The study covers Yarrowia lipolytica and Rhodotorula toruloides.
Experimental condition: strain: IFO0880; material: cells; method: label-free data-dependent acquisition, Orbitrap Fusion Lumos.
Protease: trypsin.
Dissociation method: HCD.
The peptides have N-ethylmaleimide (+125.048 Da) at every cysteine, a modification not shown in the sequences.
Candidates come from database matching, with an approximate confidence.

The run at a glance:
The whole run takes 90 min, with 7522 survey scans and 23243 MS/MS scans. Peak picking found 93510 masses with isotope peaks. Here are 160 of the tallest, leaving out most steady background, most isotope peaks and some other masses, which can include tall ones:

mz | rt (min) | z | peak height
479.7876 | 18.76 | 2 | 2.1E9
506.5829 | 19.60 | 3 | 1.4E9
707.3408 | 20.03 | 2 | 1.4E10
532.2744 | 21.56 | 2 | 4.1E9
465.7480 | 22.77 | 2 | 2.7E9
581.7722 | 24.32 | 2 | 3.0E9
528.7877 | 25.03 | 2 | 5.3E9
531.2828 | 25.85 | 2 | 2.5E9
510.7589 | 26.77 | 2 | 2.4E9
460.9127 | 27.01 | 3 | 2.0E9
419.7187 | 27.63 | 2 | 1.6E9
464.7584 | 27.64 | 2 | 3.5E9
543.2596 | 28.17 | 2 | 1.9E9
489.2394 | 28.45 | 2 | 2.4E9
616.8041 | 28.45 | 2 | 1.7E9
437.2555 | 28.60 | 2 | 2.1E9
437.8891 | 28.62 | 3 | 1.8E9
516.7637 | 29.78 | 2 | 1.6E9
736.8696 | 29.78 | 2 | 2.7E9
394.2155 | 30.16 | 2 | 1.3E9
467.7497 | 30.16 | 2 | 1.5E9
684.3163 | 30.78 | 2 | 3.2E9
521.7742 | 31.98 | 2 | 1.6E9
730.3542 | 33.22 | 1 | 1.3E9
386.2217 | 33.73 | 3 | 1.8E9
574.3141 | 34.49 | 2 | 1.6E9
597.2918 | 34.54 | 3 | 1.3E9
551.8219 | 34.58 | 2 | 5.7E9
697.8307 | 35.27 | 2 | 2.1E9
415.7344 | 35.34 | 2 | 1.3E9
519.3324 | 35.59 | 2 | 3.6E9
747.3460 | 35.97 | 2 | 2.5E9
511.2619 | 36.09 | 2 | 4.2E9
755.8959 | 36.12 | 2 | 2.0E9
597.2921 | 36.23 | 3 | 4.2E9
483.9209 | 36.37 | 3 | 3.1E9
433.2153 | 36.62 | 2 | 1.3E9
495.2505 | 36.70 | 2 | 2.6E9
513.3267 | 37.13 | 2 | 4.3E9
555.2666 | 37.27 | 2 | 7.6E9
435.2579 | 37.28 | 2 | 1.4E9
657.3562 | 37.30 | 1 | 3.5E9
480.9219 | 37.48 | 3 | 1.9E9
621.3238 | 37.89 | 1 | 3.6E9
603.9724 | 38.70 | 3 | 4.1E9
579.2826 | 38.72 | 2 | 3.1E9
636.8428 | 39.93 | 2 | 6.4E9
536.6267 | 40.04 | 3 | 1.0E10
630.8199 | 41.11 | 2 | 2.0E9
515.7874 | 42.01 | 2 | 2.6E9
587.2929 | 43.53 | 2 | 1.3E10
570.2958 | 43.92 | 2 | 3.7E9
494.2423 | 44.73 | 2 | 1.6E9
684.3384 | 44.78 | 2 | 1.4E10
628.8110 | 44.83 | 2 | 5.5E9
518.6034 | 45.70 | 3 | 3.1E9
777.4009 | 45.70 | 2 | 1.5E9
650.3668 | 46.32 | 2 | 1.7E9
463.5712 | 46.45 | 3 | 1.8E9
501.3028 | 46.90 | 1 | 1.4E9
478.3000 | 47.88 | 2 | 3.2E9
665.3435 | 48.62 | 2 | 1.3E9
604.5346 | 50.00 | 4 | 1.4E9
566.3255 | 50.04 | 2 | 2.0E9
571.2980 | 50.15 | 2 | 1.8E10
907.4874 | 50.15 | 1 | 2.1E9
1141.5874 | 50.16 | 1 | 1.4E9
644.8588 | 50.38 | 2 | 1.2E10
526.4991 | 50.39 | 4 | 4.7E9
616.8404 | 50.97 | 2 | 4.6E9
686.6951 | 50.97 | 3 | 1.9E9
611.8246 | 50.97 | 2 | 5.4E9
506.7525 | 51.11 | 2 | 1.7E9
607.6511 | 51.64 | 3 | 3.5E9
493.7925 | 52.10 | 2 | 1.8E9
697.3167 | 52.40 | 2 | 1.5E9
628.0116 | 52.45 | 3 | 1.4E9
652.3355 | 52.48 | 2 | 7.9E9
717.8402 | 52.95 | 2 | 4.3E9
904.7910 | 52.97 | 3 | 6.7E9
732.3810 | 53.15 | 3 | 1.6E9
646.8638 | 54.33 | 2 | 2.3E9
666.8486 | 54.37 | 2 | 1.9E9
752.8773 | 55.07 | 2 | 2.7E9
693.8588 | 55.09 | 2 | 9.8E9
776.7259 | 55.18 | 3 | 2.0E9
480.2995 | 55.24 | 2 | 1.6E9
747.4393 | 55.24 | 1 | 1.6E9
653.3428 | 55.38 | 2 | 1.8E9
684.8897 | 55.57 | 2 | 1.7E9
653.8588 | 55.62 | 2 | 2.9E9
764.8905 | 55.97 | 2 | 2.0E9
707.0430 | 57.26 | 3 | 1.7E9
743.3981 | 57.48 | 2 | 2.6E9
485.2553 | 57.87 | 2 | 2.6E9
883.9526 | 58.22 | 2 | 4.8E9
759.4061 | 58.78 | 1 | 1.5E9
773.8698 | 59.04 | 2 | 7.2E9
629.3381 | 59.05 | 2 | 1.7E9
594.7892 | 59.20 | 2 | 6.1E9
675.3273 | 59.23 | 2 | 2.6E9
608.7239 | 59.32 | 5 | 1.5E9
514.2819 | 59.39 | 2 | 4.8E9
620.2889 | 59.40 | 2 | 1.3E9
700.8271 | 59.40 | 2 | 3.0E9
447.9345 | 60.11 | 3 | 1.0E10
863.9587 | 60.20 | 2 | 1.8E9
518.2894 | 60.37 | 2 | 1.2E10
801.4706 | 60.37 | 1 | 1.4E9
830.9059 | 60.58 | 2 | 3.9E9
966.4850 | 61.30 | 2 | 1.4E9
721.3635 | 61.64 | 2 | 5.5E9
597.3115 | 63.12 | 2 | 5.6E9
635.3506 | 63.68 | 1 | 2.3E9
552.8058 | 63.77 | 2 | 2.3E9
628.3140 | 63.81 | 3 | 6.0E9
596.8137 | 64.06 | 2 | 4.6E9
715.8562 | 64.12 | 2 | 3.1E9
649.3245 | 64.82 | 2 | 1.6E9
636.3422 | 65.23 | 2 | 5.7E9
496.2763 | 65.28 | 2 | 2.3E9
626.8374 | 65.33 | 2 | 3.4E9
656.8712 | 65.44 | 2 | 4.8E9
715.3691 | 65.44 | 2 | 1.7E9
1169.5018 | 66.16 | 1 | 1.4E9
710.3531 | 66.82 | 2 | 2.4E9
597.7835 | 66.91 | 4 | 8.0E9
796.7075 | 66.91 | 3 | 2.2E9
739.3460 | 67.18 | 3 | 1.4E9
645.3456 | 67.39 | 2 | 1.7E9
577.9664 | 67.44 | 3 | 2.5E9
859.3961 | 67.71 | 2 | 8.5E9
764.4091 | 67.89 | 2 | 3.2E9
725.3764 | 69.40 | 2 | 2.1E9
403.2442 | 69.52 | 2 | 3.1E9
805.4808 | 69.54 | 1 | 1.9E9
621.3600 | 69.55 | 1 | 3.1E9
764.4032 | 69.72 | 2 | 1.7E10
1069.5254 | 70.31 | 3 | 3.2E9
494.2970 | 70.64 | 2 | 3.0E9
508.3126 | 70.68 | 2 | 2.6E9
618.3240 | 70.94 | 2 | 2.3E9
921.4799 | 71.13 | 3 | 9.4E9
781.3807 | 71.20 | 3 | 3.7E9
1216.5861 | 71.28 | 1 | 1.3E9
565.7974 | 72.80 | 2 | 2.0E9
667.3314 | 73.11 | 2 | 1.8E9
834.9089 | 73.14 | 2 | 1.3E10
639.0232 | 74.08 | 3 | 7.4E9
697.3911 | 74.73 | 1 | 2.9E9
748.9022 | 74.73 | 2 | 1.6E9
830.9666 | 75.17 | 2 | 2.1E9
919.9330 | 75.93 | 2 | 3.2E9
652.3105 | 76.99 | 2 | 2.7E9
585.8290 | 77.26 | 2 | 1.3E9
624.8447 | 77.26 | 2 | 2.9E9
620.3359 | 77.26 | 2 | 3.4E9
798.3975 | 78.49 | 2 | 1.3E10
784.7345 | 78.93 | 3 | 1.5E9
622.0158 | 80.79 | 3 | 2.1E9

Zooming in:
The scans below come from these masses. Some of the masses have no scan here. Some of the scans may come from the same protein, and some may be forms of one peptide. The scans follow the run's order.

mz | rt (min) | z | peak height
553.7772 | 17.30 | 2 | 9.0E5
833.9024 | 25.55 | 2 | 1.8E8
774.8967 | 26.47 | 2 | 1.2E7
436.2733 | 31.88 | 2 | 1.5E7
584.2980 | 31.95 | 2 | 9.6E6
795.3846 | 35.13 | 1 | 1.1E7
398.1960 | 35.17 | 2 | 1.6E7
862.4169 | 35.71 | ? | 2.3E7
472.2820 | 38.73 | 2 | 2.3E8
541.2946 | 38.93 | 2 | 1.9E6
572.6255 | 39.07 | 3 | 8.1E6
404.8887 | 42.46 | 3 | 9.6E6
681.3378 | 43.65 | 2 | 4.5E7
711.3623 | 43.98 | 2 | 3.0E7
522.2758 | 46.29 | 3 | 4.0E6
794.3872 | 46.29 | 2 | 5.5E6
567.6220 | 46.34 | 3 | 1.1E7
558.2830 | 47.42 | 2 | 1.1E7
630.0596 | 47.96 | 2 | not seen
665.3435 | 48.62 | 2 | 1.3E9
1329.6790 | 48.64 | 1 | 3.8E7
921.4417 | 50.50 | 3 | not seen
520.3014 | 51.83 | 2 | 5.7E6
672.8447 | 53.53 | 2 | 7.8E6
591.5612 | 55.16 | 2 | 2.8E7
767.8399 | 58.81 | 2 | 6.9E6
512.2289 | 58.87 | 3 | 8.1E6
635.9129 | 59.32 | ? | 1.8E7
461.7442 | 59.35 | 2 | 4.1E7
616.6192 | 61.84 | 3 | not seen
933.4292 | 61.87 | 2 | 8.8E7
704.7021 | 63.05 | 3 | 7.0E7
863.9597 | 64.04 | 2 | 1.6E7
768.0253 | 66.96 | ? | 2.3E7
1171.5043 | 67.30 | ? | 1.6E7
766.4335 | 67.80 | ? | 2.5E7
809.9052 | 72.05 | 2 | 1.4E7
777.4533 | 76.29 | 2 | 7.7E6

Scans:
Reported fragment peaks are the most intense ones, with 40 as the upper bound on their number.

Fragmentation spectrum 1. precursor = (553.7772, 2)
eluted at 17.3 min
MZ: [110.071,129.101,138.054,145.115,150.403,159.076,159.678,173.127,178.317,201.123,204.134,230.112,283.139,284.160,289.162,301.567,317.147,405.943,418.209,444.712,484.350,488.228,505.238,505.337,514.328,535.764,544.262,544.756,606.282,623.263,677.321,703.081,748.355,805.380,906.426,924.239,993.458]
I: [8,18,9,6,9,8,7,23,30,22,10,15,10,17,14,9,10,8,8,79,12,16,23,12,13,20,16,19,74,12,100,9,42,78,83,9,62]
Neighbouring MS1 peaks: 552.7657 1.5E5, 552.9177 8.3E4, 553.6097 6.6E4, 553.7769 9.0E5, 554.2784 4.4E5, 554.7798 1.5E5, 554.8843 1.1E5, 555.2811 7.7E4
Annotation:
y7	677.321
y10	906.426
y10-H2O 2+	444.712
y9	805.380
y6	606.282
y11	993.458
y8	748.355
y5	505.238
a2	173.127
b2	201.123
b3-H2O	284.160
y11-H2O 2+	488.228
internal TGA	230.112
y3	289.162
internal STGA	317.147
y4	418.209
internal TG	159.076
Suggested sequence: ISTGAATSEGGR (prob. 0.99)

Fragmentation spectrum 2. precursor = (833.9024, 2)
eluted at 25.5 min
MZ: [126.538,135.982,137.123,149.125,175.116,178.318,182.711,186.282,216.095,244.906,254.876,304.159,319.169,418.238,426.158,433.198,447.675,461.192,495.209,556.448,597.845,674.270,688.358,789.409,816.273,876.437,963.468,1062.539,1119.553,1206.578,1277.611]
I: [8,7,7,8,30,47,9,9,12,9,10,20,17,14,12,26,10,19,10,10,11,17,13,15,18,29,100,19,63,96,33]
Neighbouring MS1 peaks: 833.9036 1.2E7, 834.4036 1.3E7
Annotation:
y10	963.468
y13	1206.578
y12	1119.553
y14	1277.611
y1	175.116
y9	876.437
a5	433.198
y11	1062.539
b5	461.192
y3	319.169
y8	789.409
y4	418.238
y7	688.358
internal SQ	216.095
Suggested sequence: SSSQASGVSSTNGVVGSR (prob. 0.99)

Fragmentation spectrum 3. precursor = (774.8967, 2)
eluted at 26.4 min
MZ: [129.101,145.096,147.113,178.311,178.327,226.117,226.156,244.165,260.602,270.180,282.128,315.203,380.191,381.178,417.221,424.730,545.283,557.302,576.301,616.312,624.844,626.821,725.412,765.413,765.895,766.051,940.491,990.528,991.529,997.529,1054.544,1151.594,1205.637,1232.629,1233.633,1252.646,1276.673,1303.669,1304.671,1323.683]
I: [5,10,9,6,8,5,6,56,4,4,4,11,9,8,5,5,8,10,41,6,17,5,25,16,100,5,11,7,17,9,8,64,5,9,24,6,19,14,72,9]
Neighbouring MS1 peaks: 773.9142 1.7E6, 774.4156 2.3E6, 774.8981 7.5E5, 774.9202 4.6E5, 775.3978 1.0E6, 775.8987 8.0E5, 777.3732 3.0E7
Annotation:
parent-H2O 2+	765.895
y14	1151.594
y14 2+	576.301
y11	940.491
y16	1323.683
y12	997.529
b4-H2O	380.191
y13	1054.544
y7	545.283
b4-NH3	381.178
y8	616.312
y15	1252.646
b2	226.117
y15 2+	626.821
y5	417.221
Suggested sequence: QPATPGGPVQAGAGGGAR (prob. 0.99)
Further peaks fit a co-eluting peptide: LGETRPPPPASEAPK (2+), giving y1 147.113, y2 244.165, y3 315.203, b5 557.302, y10 990.528, b12 1232.629, b13 1303.669

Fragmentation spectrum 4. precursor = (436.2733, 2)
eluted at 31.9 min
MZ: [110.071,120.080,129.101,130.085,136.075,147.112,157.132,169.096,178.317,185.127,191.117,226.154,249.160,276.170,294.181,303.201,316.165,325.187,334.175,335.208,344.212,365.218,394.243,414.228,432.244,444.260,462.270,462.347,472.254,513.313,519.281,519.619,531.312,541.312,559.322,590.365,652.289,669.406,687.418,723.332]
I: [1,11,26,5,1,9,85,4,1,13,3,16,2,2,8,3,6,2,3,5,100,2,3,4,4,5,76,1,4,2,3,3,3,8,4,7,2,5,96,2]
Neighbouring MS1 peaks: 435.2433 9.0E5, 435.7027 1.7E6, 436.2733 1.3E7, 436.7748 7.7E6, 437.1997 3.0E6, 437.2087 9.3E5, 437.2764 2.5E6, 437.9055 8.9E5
Annotation:
y6 2+	344.212
y6	687.418
a2	157.132
y4	462.270
y1-H2O	129.101
internal PK	226.154
b2	185.127
immonium F	120.080
y1	147.112
internal PKPAF	541.312
y2	294.181
y5	590.365
internal PAF	316.165
y4-H2O	444.260
y1-NH3	130.085
internal PA	169.096
internal PKPA	394.243
y3	365.218
y2-H2O	276.170
Suggested sequence: AIPKPAFK (prob. 0.65) or ALPKPAFK (prob. 0.35)
The I/L forms fit the peaks equally well.

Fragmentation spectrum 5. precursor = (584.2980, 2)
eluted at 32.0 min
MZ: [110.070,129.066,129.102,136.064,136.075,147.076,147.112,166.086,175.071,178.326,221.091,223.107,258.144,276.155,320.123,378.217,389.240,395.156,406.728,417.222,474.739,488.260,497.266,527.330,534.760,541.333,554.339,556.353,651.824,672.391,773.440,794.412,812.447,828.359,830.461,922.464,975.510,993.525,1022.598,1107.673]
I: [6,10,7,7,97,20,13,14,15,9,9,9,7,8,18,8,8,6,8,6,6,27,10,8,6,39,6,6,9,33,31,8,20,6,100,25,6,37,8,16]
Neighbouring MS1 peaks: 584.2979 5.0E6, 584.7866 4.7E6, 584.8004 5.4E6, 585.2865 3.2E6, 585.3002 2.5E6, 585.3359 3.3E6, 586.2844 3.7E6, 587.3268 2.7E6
Annotation:
y8	830.461
immonium Y	136.075
y9	993.525
y6	672.391
y7	773.440
y9-H2O 2+	488.260
y8-H2O	812.447
a2	147.076
b3-H2O	320.123
b2	175.071
y1	147.112
y9 2+	497.266
internal YG	221.091
y2	276.155
y7-H2O 2+	378.217
y3	389.240
y8-H2O 2+	406.728
y2-H2O	258.144
y1-H2O	129.102
b4	395.156
y9-H2O	975.510
Suggested sequence: SSYGTSPVIEK (prob. 0.99)

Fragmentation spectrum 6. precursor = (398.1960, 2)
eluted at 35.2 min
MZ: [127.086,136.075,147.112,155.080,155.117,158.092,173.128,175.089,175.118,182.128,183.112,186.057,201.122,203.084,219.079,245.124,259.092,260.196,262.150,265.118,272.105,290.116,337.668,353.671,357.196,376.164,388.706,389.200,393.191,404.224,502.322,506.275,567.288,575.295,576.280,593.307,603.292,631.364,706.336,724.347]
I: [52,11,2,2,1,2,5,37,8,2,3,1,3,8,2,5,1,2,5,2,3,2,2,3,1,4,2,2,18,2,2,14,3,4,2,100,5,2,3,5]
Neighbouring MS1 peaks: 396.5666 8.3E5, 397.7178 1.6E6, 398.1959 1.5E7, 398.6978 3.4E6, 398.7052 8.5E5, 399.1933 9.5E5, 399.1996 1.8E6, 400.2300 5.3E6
Annotation:
y5	593.307
a2	175.089
y3	393.191
y4	506.275
b2	203.084
y1	175.118
internal SL-CO	173.128
y6	724.347
y2-NH3	245.124
y2	262.150
y5-H2O	575.295
y3-NH3	376.164
b3-H2O	272.105
y6-H2O	706.336
internal SL	201.122
y6-H2O 2+	353.671
internal SL-H2O	183.112
b3	290.116
internal MS	219.079
y1-NH3	158.092
y5-NH3	576.280
Suggested sequence: AMSLMSR (prob. 0.99)

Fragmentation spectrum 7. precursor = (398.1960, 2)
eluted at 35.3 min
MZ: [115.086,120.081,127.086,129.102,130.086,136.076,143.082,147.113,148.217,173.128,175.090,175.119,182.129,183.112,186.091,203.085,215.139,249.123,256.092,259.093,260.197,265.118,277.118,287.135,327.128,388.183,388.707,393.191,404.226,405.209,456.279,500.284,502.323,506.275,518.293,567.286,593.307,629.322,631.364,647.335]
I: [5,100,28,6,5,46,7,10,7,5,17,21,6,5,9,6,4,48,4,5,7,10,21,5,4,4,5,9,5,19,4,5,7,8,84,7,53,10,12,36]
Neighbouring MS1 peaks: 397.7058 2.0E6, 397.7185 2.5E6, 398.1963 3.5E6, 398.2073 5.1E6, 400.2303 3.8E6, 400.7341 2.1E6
The same precursor as scan 6 and at about the same time. The peaks in common include that scan's b2, y1, y3, y4 and y5.
Annotation:
y5	593.307
y1	175.119
a2	175.090
y3	393.191
y4	506.275
b2	203.085
Suggested sequence: AMSLMSR (prob. 0.95)

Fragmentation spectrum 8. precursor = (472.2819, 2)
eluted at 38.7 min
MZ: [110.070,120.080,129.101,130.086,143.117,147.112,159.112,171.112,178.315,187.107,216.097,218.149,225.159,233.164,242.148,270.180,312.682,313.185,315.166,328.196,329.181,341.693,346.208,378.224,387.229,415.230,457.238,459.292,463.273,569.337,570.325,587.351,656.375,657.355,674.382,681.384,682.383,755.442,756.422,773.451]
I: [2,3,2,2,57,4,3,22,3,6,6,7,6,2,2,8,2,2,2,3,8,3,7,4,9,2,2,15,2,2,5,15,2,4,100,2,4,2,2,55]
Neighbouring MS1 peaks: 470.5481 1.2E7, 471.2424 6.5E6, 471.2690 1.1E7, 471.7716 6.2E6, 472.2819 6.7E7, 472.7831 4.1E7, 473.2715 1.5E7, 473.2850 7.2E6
Annotation:
y6	674.382
a2	143.117
y7	773.451
b2	171.112
y5	587.351
y4	459.292
y7 2+	387.229
y3-NH3	329.181
b3	270.180
y3	346.208
y2	218.149
internal SQ	216.097
internal VS	187.107
y5-NH3	570.325
y6-NH3	657.355
y1	147.112
y7-H2O 2+	378.224
internal VS-CO	159.112
y3-H2O	328.196
y7-H2O	755.442
y6-H2O	656.375
y1-H2O	129.101
parent-H2O 2+	463.273
internal SQLQ	457.238
internal LQA	313.185
internal VSQ	315.166
internal QL	242.148
y1-NH3	130.086
y7-NH3	756.422
Suggested sequence: GLVSQLQAK (prob. 0.99)

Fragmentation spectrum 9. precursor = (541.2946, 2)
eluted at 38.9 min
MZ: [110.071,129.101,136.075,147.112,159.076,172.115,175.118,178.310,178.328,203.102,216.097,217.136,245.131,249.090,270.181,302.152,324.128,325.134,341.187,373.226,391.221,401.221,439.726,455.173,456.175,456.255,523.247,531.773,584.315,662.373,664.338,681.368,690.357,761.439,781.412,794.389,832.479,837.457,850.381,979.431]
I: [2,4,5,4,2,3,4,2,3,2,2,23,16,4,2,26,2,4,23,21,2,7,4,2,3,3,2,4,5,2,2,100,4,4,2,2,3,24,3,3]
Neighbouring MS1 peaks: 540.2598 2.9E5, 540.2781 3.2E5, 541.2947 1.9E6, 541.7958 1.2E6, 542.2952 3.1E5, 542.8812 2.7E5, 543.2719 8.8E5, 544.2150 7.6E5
Annotation:
y6	681.368
b3	302.152
y8	837.457
a2	217.136
y6 2+	341.187
a4	373.226
b2	245.131
b4	401.221
y5	584.315
y1	175.118
internal SQ	216.097
internal IGV	270.181
Suggested sequence: MIGVPPSQPR (prob. 0.99)

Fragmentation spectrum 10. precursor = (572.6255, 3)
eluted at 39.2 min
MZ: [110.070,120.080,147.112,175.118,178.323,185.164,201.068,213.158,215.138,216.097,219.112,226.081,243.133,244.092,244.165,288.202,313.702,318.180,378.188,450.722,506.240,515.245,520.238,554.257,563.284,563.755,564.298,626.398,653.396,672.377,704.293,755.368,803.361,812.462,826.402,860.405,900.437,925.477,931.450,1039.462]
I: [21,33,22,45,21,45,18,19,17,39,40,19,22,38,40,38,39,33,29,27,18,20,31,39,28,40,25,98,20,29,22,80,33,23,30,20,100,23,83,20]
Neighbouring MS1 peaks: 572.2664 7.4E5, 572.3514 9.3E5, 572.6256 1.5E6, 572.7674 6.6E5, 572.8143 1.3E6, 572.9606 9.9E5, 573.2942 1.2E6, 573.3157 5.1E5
Annotation:
y5	626.398
y1	175.118
y5 2+	313.702
b7	803.361
y7	812.462
b6	704.293
Suggested sequence: KPM[Oxidation]TDDVTGEPLIQR (prob. 0.90)

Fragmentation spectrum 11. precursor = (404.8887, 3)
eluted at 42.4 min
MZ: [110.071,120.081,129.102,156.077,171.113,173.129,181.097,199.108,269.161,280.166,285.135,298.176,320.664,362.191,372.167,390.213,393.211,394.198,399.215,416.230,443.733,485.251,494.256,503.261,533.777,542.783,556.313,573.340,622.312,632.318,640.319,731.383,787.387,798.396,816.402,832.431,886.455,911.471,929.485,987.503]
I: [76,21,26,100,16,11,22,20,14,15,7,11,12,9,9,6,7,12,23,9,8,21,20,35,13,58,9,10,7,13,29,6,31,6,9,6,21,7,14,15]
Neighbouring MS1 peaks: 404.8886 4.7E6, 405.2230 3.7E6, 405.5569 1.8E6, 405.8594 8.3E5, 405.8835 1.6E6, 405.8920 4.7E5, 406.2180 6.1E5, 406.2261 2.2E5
Annotation:
y1	156.077
immonium H	110.071
y9 2+	542.783
y4	503.261
y6	787.387
y5	640.319
b7 2+	399.215
internal PT-H2O	181.097
immonium F	120.081
y7	886.455
y4-H2O	485.251
internal PT	199.108
y8 2+	494.256
internal PT-CO	171.113
internal PTV-H2O	280.166
y8	987.503
y2	269.161
y9-H2O 2+	533.777
y6 2+	394.198
y5 2+	320.664
internal PTV	298.176
b5	573.340
y9 3+	362.191
internal FHS	372.167
y3	416.230
b5-NH3	556.313
y7 2+	443.733
internal FH	285.135
y5-H2O	622.312
b7-H2O 2+	390.213
Suggested sequence: KPTVFHSFLH (prob. 0.99)

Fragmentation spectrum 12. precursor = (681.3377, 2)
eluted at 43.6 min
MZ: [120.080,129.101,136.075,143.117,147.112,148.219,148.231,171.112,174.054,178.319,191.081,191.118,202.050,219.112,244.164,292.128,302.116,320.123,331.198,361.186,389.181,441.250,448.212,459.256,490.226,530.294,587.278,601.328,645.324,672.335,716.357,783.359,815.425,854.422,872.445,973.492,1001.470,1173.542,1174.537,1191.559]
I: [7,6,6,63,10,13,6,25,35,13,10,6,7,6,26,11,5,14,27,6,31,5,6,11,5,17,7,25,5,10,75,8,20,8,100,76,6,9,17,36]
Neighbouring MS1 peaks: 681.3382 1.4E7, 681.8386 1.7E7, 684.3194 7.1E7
Annotation:
y9	872.445
y10	973.492
y7	716.357
a2	143.117
y11	1191.559
b3	389.181
y3	331.198
y2	244.164
y6	601.328
b2	171.112
y8	815.425
y5	530.294
y11-NH3	1174.537
internal W[Dioxidation]T	320.123
y4	459.256
internal W[Dioxidation]T-CO	292.128
parent-H2O 2+	672.335
y1	147.112
y11-H2O	1173.542
y11-H2O 2+	587.278
y1-H2O	129.101
a3	361.186
y4-H2O	441.250
b4	490.226
Suggested sequence: GIW[Dioxidation]TGVDAAQSPK (prob. 0.90)

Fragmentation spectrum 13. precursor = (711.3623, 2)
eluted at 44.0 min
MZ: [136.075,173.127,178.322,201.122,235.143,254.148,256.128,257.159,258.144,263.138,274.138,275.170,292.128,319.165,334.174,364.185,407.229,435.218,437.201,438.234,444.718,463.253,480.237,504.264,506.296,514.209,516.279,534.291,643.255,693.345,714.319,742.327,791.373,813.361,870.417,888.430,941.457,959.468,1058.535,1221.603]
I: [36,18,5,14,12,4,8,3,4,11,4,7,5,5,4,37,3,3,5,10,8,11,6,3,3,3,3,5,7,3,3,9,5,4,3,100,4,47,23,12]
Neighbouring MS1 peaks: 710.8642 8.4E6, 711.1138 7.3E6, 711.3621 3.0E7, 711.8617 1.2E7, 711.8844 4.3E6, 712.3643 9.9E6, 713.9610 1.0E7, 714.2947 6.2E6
Annotation:
y8	888.430
y9	959.468
b3	364.185
immonium Y	136.075
y10	1058.535
a2	173.127
b2	201.122
y11	1221.603
internal YV-CO	235.143
internal YV	263.138
b4	463.253
internal PGT	256.128
y8 2+	444.718
internal PGTEEE	643.255
y9 2+	480.237
b5	534.291
y7	791.373
y9-H2O	941.457
internal YVA	334.174
b5-H2O	516.279
y4	504.264
y8-H2O	870.417
a5	506.296
Suggested sequence: SLYVAPGTEEEVK (prob. 0.99)

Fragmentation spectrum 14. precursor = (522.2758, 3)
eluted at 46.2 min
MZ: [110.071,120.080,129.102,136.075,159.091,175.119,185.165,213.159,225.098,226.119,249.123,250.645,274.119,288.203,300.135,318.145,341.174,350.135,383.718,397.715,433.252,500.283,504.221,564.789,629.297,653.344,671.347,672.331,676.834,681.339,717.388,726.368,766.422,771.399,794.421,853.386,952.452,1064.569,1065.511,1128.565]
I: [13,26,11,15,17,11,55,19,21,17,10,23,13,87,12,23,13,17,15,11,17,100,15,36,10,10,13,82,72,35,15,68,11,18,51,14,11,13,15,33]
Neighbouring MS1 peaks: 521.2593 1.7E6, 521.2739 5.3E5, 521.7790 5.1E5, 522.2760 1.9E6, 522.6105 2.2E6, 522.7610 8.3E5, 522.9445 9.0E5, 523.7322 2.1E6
Annotation:
y4	500.283
y2	288.203
y6	672.331
y12 2+	676.834
y13 2+	726.368
a2	185.165
b7	794.421
y10 2+	564.789
b6	681.339
y10	1128.565
y4 2+	250.645
internal SH	225.098
b2	213.159
y7	771.399
immonium H	110.071
y10-CH4SO	1064.569
b6 2+	341.174
y1	175.119
b7 2+	397.715
a7	766.422
a6	653.344
internal PM[Oxidation]LVGD	629.297
Suggested sequence: IVSHPM[Oxidation]LVGDPDLR (prob. 0.99)

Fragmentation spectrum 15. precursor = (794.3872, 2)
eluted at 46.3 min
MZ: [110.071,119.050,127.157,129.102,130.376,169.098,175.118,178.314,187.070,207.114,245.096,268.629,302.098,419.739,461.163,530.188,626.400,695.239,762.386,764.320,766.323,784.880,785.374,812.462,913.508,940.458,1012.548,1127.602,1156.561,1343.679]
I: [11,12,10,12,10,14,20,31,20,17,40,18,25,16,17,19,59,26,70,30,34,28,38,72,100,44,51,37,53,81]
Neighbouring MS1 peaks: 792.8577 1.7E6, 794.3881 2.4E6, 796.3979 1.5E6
Compared with scan 10, this peptide measures about 128.09 Da lighter. Recurring here: scan 10's y1, y5 and y7.
Annotation:
y8	913.508
y12	1343.679
y7	812.462
parent-CH4SO 2+	762.386
y5	626.400
b2	245.096
parent-H2O 2+	785.374
y10	1127.602
y1	175.118
internal GE	187.070
b4	461.163
Suggested sequence: PM[Oxidation]TDDVTGEPLIQR (prob. 0.85)

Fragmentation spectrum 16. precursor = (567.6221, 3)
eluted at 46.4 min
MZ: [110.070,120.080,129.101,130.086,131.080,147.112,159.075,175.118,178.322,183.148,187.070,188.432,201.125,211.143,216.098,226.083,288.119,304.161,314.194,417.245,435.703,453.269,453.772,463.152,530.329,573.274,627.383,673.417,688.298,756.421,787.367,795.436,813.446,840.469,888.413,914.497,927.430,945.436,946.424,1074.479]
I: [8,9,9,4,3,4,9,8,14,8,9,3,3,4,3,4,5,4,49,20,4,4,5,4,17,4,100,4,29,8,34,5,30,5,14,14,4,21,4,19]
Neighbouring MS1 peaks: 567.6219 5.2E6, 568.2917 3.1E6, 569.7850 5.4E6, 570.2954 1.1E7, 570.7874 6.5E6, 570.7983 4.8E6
Annotation:
y5	627.383
y5 2+	314.194
b7	787.367
y7	813.446
b6	688.298
b9	945.436
y3	417.245
b10	1074.479
y4	530.329
b8	888.413
y8	914.497
internal TG	159.075
internal GE	187.070
y1	175.118
y6	756.421
internal PL-CO	183.148
internal TGE	288.119
y7-H2O	795.436
b5	573.274
internal EPLI	453.269
b9-H2O	927.430
b8-H2O 2+	435.703
y2	304.161
internal MTDD	463.152
internal PL	211.143
internal VT	201.125
internal TG-CO	131.080
Suggested sequence: KPMTDDVTGEPLIQ[Deamidated]R (prob. 0.99)

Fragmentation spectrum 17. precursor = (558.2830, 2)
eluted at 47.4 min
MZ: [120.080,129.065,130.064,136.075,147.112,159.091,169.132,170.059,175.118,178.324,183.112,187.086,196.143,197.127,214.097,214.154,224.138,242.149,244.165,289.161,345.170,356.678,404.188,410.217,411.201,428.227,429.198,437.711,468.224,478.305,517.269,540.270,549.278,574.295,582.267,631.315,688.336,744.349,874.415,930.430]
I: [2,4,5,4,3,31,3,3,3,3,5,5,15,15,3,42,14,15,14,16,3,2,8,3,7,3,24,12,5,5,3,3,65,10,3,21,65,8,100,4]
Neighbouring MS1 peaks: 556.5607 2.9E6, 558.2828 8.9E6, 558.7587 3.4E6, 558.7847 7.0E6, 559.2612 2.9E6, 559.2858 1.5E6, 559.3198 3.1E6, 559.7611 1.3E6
Annotation:
y9	874.415
y8	688.336
parent-H2O 2+	549.278
a2	214.154
immonium W	159.091
y9-NH3 2+	429.198
y7	631.315
y3	289.161
b2	242.149
b2-H2O	224.138
y9 2+	437.711
y6	574.295
y4	404.188
b3-NH3	411.201
b4-NH3	468.224
y5	517.269
y1	175.118
b6-NH3	582.267
b3-H2O	410.217
b3	428.227
Suggested sequence: QIWGGGLDGGR (prob. 0.99)

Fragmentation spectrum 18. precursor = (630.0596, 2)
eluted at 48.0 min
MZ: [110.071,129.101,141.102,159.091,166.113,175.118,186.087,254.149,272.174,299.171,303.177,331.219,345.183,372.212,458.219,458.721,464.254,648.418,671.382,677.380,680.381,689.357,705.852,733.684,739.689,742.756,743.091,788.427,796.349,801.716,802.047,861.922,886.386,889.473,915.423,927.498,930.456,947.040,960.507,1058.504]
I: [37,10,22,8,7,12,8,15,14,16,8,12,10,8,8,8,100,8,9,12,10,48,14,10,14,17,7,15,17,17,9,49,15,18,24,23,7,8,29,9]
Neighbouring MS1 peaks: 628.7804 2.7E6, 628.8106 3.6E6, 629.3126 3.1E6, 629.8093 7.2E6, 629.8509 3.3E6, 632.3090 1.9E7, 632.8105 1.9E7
Annotation: no ion series assigned
Suggested sequence: no reliable match

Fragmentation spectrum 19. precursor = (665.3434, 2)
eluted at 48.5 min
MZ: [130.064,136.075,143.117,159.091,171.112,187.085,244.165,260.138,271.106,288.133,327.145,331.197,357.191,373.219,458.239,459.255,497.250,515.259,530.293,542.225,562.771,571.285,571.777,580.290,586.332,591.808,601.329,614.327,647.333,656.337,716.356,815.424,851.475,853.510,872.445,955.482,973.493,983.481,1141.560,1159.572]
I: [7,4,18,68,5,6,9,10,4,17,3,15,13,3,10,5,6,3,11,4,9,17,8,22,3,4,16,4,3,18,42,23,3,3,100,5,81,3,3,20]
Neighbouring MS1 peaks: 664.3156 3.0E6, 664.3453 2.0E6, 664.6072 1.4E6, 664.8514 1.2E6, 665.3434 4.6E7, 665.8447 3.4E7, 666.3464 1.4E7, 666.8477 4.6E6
Against scan 12, the neutral mass is about 31.99 Da lighter. Shared peaks include scan 12's y3, y4, y5, y6, y7, y8, y9 and y10. Moved by the same mass: scan 12's b3 to 357.191, b4 to 458.239, y11 to 1159.572.
Annotation:
y9	872.445
y10	973.493
immonium W	159.091
y7	716.356
y8	815.424
y11 2+	580.290
y11	1159.572
parent-H2O 2+	656.337
a2	143.117
y11-H2O 2+	571.285
internal WT	288.133
y6	601.329
y3	331.197
b3	357.191
y5	530.293
b4	458.239
internal WT-CO	260.138
y2	244.165
y11-NH3 2+	571.777
b5-H2O	497.250
y4	459.255
b2	171.112
y10-H2O	955.482
b6	614.327
y11-H2O	1141.560
b5	515.259
a6	586.332
Suggested sequence: GIWTGVDAAQSPK (prob. 0.99)

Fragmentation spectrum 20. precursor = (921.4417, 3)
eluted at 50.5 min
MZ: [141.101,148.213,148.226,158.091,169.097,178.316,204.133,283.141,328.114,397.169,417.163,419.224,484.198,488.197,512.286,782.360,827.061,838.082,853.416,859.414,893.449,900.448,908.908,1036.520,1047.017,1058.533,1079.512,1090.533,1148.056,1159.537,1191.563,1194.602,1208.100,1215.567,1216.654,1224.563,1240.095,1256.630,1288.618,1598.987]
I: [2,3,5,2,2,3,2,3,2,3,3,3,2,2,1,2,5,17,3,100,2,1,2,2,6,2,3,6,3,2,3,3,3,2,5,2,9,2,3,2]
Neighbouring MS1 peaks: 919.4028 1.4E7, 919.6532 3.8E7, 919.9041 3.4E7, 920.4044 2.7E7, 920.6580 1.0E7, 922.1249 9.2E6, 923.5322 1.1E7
Annotation:
y25 3+	859.414
y24 2+	1240.095
y21 2+	1090.533
y20 2+	1047.017
y24 3+	827.061
b3	283.141
y4	419.224
y23 2+	1191.563
y22 2+	1148.056
y25 2+	1288.618
y2	204.133
a2	158.091
y21-CH4SO 2+	1058.533
b24 2+	1215.567
y16 2+	782.360
Suggested sequence: NAPPSDSPLYRPPSSM[Oxidation]GGSSILDSQGK via the M+1 peak (prob. 0.85)

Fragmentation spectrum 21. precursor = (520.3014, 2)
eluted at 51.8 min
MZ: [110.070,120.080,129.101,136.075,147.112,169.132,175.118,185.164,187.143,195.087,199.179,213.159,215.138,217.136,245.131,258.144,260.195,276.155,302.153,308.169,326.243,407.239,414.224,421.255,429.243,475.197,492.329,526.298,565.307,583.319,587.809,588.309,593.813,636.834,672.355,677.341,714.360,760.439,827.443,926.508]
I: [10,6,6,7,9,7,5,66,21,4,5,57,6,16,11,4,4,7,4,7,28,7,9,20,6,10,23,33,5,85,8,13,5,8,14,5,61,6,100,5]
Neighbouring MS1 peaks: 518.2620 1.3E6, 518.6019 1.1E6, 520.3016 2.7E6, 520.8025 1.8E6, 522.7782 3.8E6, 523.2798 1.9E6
Annotation:
y9	827.443
y7	583.319
a2	185.164
y8	714.360
b2	213.159
y6	526.298
b3	326.243
internal LM-CO	217.136
internal LM	245.131
y9 2+	414.224
y1	147.112
y1-H2O	129.101
y5	429.243
y10	926.508
y3-NH3	258.144
internal LMG	302.153
Suggested sequence: LVLMGPPGAGK (prob. 0.99)

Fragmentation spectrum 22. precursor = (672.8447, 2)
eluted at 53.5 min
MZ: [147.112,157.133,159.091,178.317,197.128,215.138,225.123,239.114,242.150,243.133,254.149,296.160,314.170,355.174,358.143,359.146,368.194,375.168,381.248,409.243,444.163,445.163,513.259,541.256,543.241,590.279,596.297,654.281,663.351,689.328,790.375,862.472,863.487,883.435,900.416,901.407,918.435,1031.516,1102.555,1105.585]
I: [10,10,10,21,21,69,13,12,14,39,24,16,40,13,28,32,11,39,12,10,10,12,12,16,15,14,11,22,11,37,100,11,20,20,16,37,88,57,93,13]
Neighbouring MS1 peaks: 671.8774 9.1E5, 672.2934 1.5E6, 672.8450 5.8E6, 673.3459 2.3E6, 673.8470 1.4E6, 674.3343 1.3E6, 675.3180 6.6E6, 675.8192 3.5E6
Annotation:
y6	790.375
y9	1102.555
y7	918.435
a2	215.138
y8	1031.516
b3	314.170
y2	375.168
b2	243.133
y7-NH3	901.407
y5	689.328
y2-NH3	358.143
y7-H2O	900.416
b3-H2O	296.160
internal LQ	242.150
b2-H2O	225.123
b4-H2O	409.243
y1	147.112
Suggested sequence: ELALQTSQVCK (prob. 0.99)

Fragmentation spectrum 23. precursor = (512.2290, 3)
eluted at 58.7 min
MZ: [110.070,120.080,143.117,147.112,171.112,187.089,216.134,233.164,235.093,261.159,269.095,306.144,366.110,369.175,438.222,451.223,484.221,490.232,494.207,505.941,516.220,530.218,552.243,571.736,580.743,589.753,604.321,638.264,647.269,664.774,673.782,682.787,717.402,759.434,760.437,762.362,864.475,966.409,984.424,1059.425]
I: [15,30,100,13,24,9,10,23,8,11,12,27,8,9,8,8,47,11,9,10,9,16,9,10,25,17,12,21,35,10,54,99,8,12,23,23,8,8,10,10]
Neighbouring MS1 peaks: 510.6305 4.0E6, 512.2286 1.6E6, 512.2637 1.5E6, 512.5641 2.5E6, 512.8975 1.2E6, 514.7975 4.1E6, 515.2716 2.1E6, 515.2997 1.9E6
Annotation:
a2	143.117
y11 2+	682.787
y11-H2O 2+	673.782
y10 2+	647.269
y2	306.144
y9-H2O 2+	580.743
b2	171.112
y10-H2O 2+	638.264
y9 2+	589.753
immonium H	110.070
y7	984.424
y8-H2O 2+	552.243
y7-H2O	966.409
Suggested sequence: GLADGHEICAHTW (prob. 0.85)

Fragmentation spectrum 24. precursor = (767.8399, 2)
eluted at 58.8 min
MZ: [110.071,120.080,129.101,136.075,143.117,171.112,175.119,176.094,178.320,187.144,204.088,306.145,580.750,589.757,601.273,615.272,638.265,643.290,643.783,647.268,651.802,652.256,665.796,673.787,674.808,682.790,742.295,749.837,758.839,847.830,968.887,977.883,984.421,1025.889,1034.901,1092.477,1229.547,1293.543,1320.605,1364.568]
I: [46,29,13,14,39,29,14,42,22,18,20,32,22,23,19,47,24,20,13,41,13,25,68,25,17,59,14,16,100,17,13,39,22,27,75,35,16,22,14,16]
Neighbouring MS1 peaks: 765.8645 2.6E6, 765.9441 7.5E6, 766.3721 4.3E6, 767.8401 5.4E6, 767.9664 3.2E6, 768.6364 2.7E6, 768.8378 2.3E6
Same neutral mass as scan 23, in a different charge state and at about the same time. Recurring here: that scan's b2, y2, y7, y9 2+, y10 2+ and y11 2+.
Annotation:
parent-H2O 2+	758.839
b12 2+	665.796
y11 2+	682.790
b11 2+	615.272
immonium H	110.071
y10 2+	647.268
a2	143.117
b10	1092.477
y2	306.145
b2	171.112
y11-H2O 2+	673.787
y10-H2O 2+	638.265
y9 2+	589.757
y7	984.421
y9-H2O 2+	580.750
y10	1293.543
y11	1364.568
b11	1229.547
y5	742.295
Suggested sequence: GLADGHEICAHTW (prob. 0.99)

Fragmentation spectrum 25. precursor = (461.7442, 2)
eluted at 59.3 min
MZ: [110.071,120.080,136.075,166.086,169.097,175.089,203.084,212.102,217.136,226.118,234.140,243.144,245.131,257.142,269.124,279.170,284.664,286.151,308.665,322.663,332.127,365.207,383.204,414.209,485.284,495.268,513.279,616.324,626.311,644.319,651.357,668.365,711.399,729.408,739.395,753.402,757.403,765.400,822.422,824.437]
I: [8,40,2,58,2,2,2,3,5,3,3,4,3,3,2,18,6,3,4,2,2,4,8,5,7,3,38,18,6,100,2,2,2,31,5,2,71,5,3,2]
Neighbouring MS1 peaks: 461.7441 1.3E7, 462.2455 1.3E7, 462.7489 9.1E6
Annotation:
b5	644.319
b6	757.403
y1	166.086
immonium F	120.080
b4	513.279
a6	729.408
y2	279.170
a5	616.324
a4	485.284
b5-H2O	626.311
internal ML-CO	217.136
b6-H2O	739.395
b3	414.209
b4-H2O	495.268
internal ML	245.131
b4 2+	257.142
b2	286.151
b5 2+	322.663
b2-NH3	269.124
Suggested sequence: ERQVMLF (prob. 0.98)

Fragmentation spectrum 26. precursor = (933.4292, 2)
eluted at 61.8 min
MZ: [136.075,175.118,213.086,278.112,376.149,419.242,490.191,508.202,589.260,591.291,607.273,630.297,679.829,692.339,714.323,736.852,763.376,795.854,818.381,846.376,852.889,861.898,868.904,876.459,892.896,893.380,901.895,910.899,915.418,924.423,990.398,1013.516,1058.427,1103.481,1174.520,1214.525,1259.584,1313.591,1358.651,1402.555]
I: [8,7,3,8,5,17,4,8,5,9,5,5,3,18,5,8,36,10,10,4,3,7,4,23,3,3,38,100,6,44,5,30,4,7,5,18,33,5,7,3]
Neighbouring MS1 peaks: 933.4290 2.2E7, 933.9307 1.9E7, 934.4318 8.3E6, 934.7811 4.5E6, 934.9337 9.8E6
Annotation:
y7	763.376
y8	876.459
y6	692.339
y3	419.242
y5	591.291
immonium Y	136.075
b4	508.202
y1	175.118
b5-H2O	589.260
b5	607.273
b3-H2O	376.149
b4-H2O	490.191
b2-H2O	213.086
Suggested sequence: ETYNVCH[Oxidation]LATGDMLR via the M+2 peak (prob. 0.55)

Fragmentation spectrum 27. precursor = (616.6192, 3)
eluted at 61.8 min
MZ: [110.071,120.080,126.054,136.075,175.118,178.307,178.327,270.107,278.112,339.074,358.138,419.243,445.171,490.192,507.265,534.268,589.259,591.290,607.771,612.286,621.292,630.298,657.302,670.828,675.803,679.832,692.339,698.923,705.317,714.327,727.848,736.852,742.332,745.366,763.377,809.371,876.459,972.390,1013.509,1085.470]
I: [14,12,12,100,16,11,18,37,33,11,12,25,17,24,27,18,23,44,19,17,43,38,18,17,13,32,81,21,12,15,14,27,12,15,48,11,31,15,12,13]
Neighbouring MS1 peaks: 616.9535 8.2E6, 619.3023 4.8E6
Annotation:
immonium Y	136.075
y6	692.339
y7	763.377
y5	591.290
y10 2+	621.292
internal YN	278.112
y8	876.459
y9 2+	507.265
y3	419.243
b4-H2O	490.192
b5-H2O	589.259
y4	534.268
y10-H2O 2+	612.286
y11 2+	670.828
y1	175.118
y7-H2O	745.366
b7	972.390
y12 2+	727.848
immonium H	110.071
b8	1085.470
y9	1013.509
y13 2+	809.371
Suggested sequence: ETYNVCHLATGDMLR (prob. 0.99)

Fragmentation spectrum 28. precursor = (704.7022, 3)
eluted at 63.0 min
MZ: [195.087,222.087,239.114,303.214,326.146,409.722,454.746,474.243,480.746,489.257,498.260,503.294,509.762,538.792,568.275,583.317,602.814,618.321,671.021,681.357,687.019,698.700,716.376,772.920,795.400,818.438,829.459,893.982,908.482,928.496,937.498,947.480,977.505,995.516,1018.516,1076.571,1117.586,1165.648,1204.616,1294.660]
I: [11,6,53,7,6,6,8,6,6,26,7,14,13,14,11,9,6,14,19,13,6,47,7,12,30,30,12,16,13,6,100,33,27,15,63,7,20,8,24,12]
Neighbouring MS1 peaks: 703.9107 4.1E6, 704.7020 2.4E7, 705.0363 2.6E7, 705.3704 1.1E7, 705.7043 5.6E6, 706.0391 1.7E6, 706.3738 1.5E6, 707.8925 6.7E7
Annotation:
y17 2+	937.498
y9	1018.516
b2	239.114
parent-H2O 3+	698.700
y8	947.480
b7	795.400
y7	818.438
b9-H2O	977.505
b9-H2O 2+	489.257
y11	1204.616
y10	1117.586
y18 3+	671.021
y16 2+	893.982
b9	995.516
y4	503.294
b10-H2O 2+	538.792
y5	618.321
b6	681.357
b8	908.482
y9 2+	509.762
b12	1294.660
y15 2+	829.459
y14 2+	772.920
b5	568.275
b11 2+	583.317
b8 2+	454.746
b9 2+	498.260
y2	303.214
y13 2+	716.376
b10-H2O	1076.571
y7 2+	409.722
b3	326.146
y11 2+	602.814
y17-H2O 2+	928.496
y8 2+	474.243
Suggested sequence: THSELLNLSVAEISDAERK (prob. 0.99)

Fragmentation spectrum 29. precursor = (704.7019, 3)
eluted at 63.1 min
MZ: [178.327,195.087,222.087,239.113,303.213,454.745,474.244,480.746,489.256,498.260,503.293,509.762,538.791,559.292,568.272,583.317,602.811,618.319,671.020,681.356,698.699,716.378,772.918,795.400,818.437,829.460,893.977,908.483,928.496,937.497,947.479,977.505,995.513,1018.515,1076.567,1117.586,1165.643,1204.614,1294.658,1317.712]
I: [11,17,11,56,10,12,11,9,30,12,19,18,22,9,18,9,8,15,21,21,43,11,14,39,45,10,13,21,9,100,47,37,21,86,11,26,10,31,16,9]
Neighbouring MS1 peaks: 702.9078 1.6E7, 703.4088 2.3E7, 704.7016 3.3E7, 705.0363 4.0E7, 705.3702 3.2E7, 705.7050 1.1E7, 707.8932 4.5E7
Same precursor as scan 28 and at about the same time. Shared peaks include scan 28's y11, y11 2+, y13 2+, y14 2+, y15 2+, y16 2+, y17 2+ and y18 3+.
Annotation:
y17 2+	937.497
y9	1018.515
b2	239.113
y8	947.479
y7	818.437
parent-H2O 3+	698.699
b7	795.400
b9-H2O	977.505
y11	1204.614
b9-H2O 2+	489.256
y10	1117.586
b10-H2O 2+	538.791
b9	995.513
b6	681.356
y18 3+	671.020
b8	908.483
y4	503.293
y9 2+	509.762
b5	568.272
b12	1294.658
y5	618.319
y14 2+	772.918
y16 2+	893.977
b9 2+	498.260
b8 2+	454.745
b10-H2O	1076.567
y8 2+	474.244
y13 2+	716.378
y2	303.213
y15 2+	829.460
b11 2+	583.317
y10 2+	559.292
y12	1317.712
y17-H2O 2+	928.496
y11 2+	602.811
Suggested sequence: THSELLNLSVAEISDAERK (prob. 0.99)

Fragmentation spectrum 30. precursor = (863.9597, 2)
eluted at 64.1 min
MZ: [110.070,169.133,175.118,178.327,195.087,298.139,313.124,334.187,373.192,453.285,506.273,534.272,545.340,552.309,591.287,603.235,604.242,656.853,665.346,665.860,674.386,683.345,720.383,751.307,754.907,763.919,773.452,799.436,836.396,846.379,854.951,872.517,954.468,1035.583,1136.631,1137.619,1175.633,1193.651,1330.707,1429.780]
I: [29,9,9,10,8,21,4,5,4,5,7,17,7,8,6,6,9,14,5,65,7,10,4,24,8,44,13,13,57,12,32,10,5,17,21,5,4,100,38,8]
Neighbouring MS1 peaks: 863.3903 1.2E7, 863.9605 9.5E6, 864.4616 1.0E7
Annotation:
y11	1193.651
y12 2+	665.860
y14 2+	763.919
y12	1330.707
parent-H2O 2+	854.951
immonium H	110.070
y10	1136.631
b3	298.139
y9	1035.583
b5	534.272
y12-H2O 2+	656.853
y7	773.452
y15 2+	799.436
y8	872.517
y1	175.118
y13	1429.780
internal HG	195.087
y14-H2O 2+	754.907
y5	545.340
a5	506.273
y6	674.386
b6	591.287
b9	954.468
internal PVH	334.187
y11-H2O	1175.633
Suggested sequence: [Acetyl]-SAPVHGTYVVESAVIR (prob. 0.99)

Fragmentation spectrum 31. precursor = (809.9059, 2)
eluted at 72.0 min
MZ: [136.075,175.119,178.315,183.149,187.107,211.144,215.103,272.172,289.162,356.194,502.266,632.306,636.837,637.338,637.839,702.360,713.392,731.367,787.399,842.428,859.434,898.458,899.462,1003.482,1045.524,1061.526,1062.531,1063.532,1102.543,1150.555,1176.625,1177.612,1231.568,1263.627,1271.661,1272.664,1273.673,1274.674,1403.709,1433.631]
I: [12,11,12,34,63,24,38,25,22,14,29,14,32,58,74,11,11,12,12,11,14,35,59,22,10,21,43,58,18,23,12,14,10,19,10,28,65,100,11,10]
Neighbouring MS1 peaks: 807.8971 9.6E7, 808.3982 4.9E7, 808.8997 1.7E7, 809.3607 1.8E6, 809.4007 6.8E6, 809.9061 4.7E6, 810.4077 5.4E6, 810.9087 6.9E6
Annotation:
y4	502.266
y10	1150.555
y9	1003.482
y11	1263.627
b3	356.194
y11 2+	632.306
y7	787.399
y1	175.119
Suggested sequence: NLQLFSEGLDPETR (prob. 0.85)

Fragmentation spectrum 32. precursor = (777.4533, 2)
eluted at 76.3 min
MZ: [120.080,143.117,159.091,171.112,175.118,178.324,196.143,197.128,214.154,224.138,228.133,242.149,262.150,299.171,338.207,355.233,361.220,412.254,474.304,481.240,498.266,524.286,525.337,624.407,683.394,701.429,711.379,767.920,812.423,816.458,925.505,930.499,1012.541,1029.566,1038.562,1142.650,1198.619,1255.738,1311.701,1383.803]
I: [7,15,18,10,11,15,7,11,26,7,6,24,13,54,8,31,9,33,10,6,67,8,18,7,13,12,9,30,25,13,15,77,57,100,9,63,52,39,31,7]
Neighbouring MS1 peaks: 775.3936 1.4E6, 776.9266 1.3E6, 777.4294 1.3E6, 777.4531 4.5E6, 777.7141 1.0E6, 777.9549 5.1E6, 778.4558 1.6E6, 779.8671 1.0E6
Annotation:
y9	1029.566
y8	930.499
y10	1142.650
y9-NH3	1012.541
b3	299.171
y11	1255.738
b4	412.254
internal QLL	355.233
internal QL-CO	214.154
internal QL	242.149
b5	525.337
a2	143.117
y2	262.150
y7	816.458
y12-H2O 2+	683.394
y6	701.429
y1	175.118
y4	474.304
b2	171.112
y3	361.220
y12	1383.803
b6	624.407
internal VQ	228.133
Suggested sequence: AVQLLVNDNLLVSR (prob. 0.99)

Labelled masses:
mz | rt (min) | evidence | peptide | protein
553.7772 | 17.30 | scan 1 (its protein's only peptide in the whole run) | ISTGAATSEGGR | BY PROTMAP: gi|647395612|emb|CDR37169.1| RHTO0S02e11540g1_1 [Rhodosporidium toruloides] (A0A0K3C6Y9) (rests on one peptide)
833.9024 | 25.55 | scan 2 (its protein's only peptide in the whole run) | SSSQASGVSSTNGVVGSR | Galactose oxidase (A0A0K3CT90) (rests on one peptide)
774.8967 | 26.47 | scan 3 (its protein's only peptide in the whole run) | QPATPGGPVQAGAGGGAR | Restriction endonuclease type II-like protein (A0A0K3C8T5) (rests on one peptide)
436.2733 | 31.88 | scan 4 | AIPKPAFK (I or L uncertain) | RHTO0S11e06282g1_1 (A0A061B7M6)
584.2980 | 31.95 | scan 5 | SSYGTSPVIEK | non-specific serine/threonine protein kinase (A0A061B5H8)
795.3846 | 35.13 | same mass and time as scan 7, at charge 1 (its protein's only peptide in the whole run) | AMSLMSR | Snf7-domain containing protein (A0A0K3C8L5) (rests on one peptide)
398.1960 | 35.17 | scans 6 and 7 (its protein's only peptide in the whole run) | AMSLMSR | Snf7-domain containing protein (A0A0K3C8L5) (rests on one peptide)
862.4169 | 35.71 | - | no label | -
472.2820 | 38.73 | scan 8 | GLVSQLQAK | Adenylate kinase (A0A0K3CHK1)
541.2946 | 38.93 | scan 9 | MIGVPPSQPR | non-specific serine/threonine protein kinase (A0A061B5H8)
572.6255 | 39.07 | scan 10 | KPM[Oxidation]TDDVTGEPLIQR | Adenylate kinase (A0A0K3CHK1)
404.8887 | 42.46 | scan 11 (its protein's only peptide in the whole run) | KPTVFHSFLH | UDP-glucose:glycoprotein glucosyltransferase (A0A2T0AJC7) (rests on one peptide)
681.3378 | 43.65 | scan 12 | GIW[Dioxidation]TGVDAAQSPK | Adenylate kinase (A0A0K3CHK1)
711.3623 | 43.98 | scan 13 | SLYVAPGTEEEVK | RNA helicase (A0A0K3CR90)
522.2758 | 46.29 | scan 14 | IVSHPM[Oxidation]LVGDPDLR | BY PROTMAP: gi|472584912|gb|EMS22487.1| vacuolar protein sorting-associated protein VPS5 [Rhodosporidium toruloides NP11] gi|647400952|emb|CDR46828.1| RHTO0S13e02322g1_1 [Rhodosporidium toruloides] (A0A0K3CVC8)
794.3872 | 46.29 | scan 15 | PM[Oxidation]TDDVTGEPLIQR | Adenylate kinase (A0A0K3CHK1)
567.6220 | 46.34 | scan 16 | KPMTDDVTGEPLIQ[Deamidated]R | Adenylate kinase (A0A0K3CHK1)
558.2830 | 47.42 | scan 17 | QIWGGGLDGGR | RHTO0S11e06282g1_1 (A0A061B7M6)
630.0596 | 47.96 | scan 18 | no label | -
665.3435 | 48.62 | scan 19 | GIWTGVDAAQSPK | Adenylate kinase (A0A0K3CHK1)
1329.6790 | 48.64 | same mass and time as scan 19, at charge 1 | GIWTGVDAAQSPK | Adenylate kinase (A0A0K3CHK1)
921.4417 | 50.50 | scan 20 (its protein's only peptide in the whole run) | NAPPSDSPLYRPPSSM[Oxidation]GGSSILDSQGK via the M+1 peak | a variant or close relative of BY PROTMAP: gi|647399930|emb|CDR44914.1| RHTO0S10e03114g2_1 [Rhodosporidium toruloides] (A0A0K3CCK3) (rests on one peptide)
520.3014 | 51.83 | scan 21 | LVLMGPPGAGK | Adenylate kinase (A0A0K3CHK1)
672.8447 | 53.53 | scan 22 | ELALQTSQVCK | RNA helicase (A0A0K3CR90)
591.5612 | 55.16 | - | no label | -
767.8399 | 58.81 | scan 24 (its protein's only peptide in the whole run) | GLADGHEICAHTW | chitin deacetylase (A0A061B737) (rests on one peptide)
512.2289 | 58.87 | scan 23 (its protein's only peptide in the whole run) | GLADGHEICAHTW | chitin deacetylase (A0A061B737) (rests on one peptide)
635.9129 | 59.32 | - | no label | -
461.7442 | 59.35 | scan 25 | ERQVMLF | RNA helicase (A0A0K3CR90)
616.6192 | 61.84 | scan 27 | ETYNVCHLATGDMLR | Adenylate kinase (A0A0K3CHK1)
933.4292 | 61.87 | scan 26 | ETYNVCH[Oxidation]LATGDMLR via the M+2 peak (uncertain) | Adenylate kinase (A0A0K3CHK1), if the peptide is right
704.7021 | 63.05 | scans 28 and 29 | THSELLNLSVAEISDAERK | a variant or close relative of BY PROTMAP: gi|472584912|gb|EMS22487.1| vacuolar protein sorting-associated protein VPS5 [Rhodosporidium toruloides NP11] gi|647400952|emb|CDR46828.1| RHTO0S13e02322g1_1 [Rhodosporidium toruloides] (A0A0K3CVC8)
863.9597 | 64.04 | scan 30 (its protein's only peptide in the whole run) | [Acetyl]-SAPVHGTYVVESAVIR | RHTO0S12e04016g1_1 (A0A061BAK4) (rests on one peptide)
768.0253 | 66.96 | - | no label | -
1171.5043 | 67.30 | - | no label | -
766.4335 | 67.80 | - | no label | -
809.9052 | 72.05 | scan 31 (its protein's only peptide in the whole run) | NLQLFSEGLDPETR | Ubiquitin carboxyl-terminal hydrolase (A0A0K3CFT2) (rests on one peptide)
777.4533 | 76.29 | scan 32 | AVQLLVNDNLLVSR | Adenylate kinase (A0A0K3CHK1)

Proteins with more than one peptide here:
- Scans 4 and 17: 2 peptides of RHTO0S11e06282g1_1 (RHTO0S_11e06282g, A0A061B7M6). These scans cover residues 146-153 and 458-468 of its 473 residues.
- Scans 5 and 9: 2 peptides of non-specific serine/threonine protein kinase (RHTO0S_10e04412g, A0A061B5H8). These scans cover residues 262-271 and 295-305 of its 719 residues.
- Scans 8, 10, 12, 15, 16, 19, 21, 27 and 32: 7 peptides of Adenylate kinase (FGENESH: predicted gene_7.363, A0A0K3CHK1). These scans cover residues 614-622, 675-685, 694-708, 783-796, 819-833 and 863-875 of its 891 residues. Scan 26 may belong here too.
- Scans 13, 22 and 25: 3 peptides of RNA helicase (FGENESH: predicted gene_18.30, A0A0K3CR90). These scans cover residues 121-131, 215-221 and 412-424 of its 557 residues.
- Scans 14, 28 and 29: 2 peptides of BY PROTMAP: gi|472584912|gb|EMS22487.1| vacuolar protein sorting-associated protein VPS5 [Rhodosporidium toruloides NP11] gi|647400952|emb|CDR46828.1| RHTO0S13e02322g1_1 [Rhodosporidium toruloides] (FGENESH: predicted gene_16.153, A0A0K3CVC8) or of its close relatives.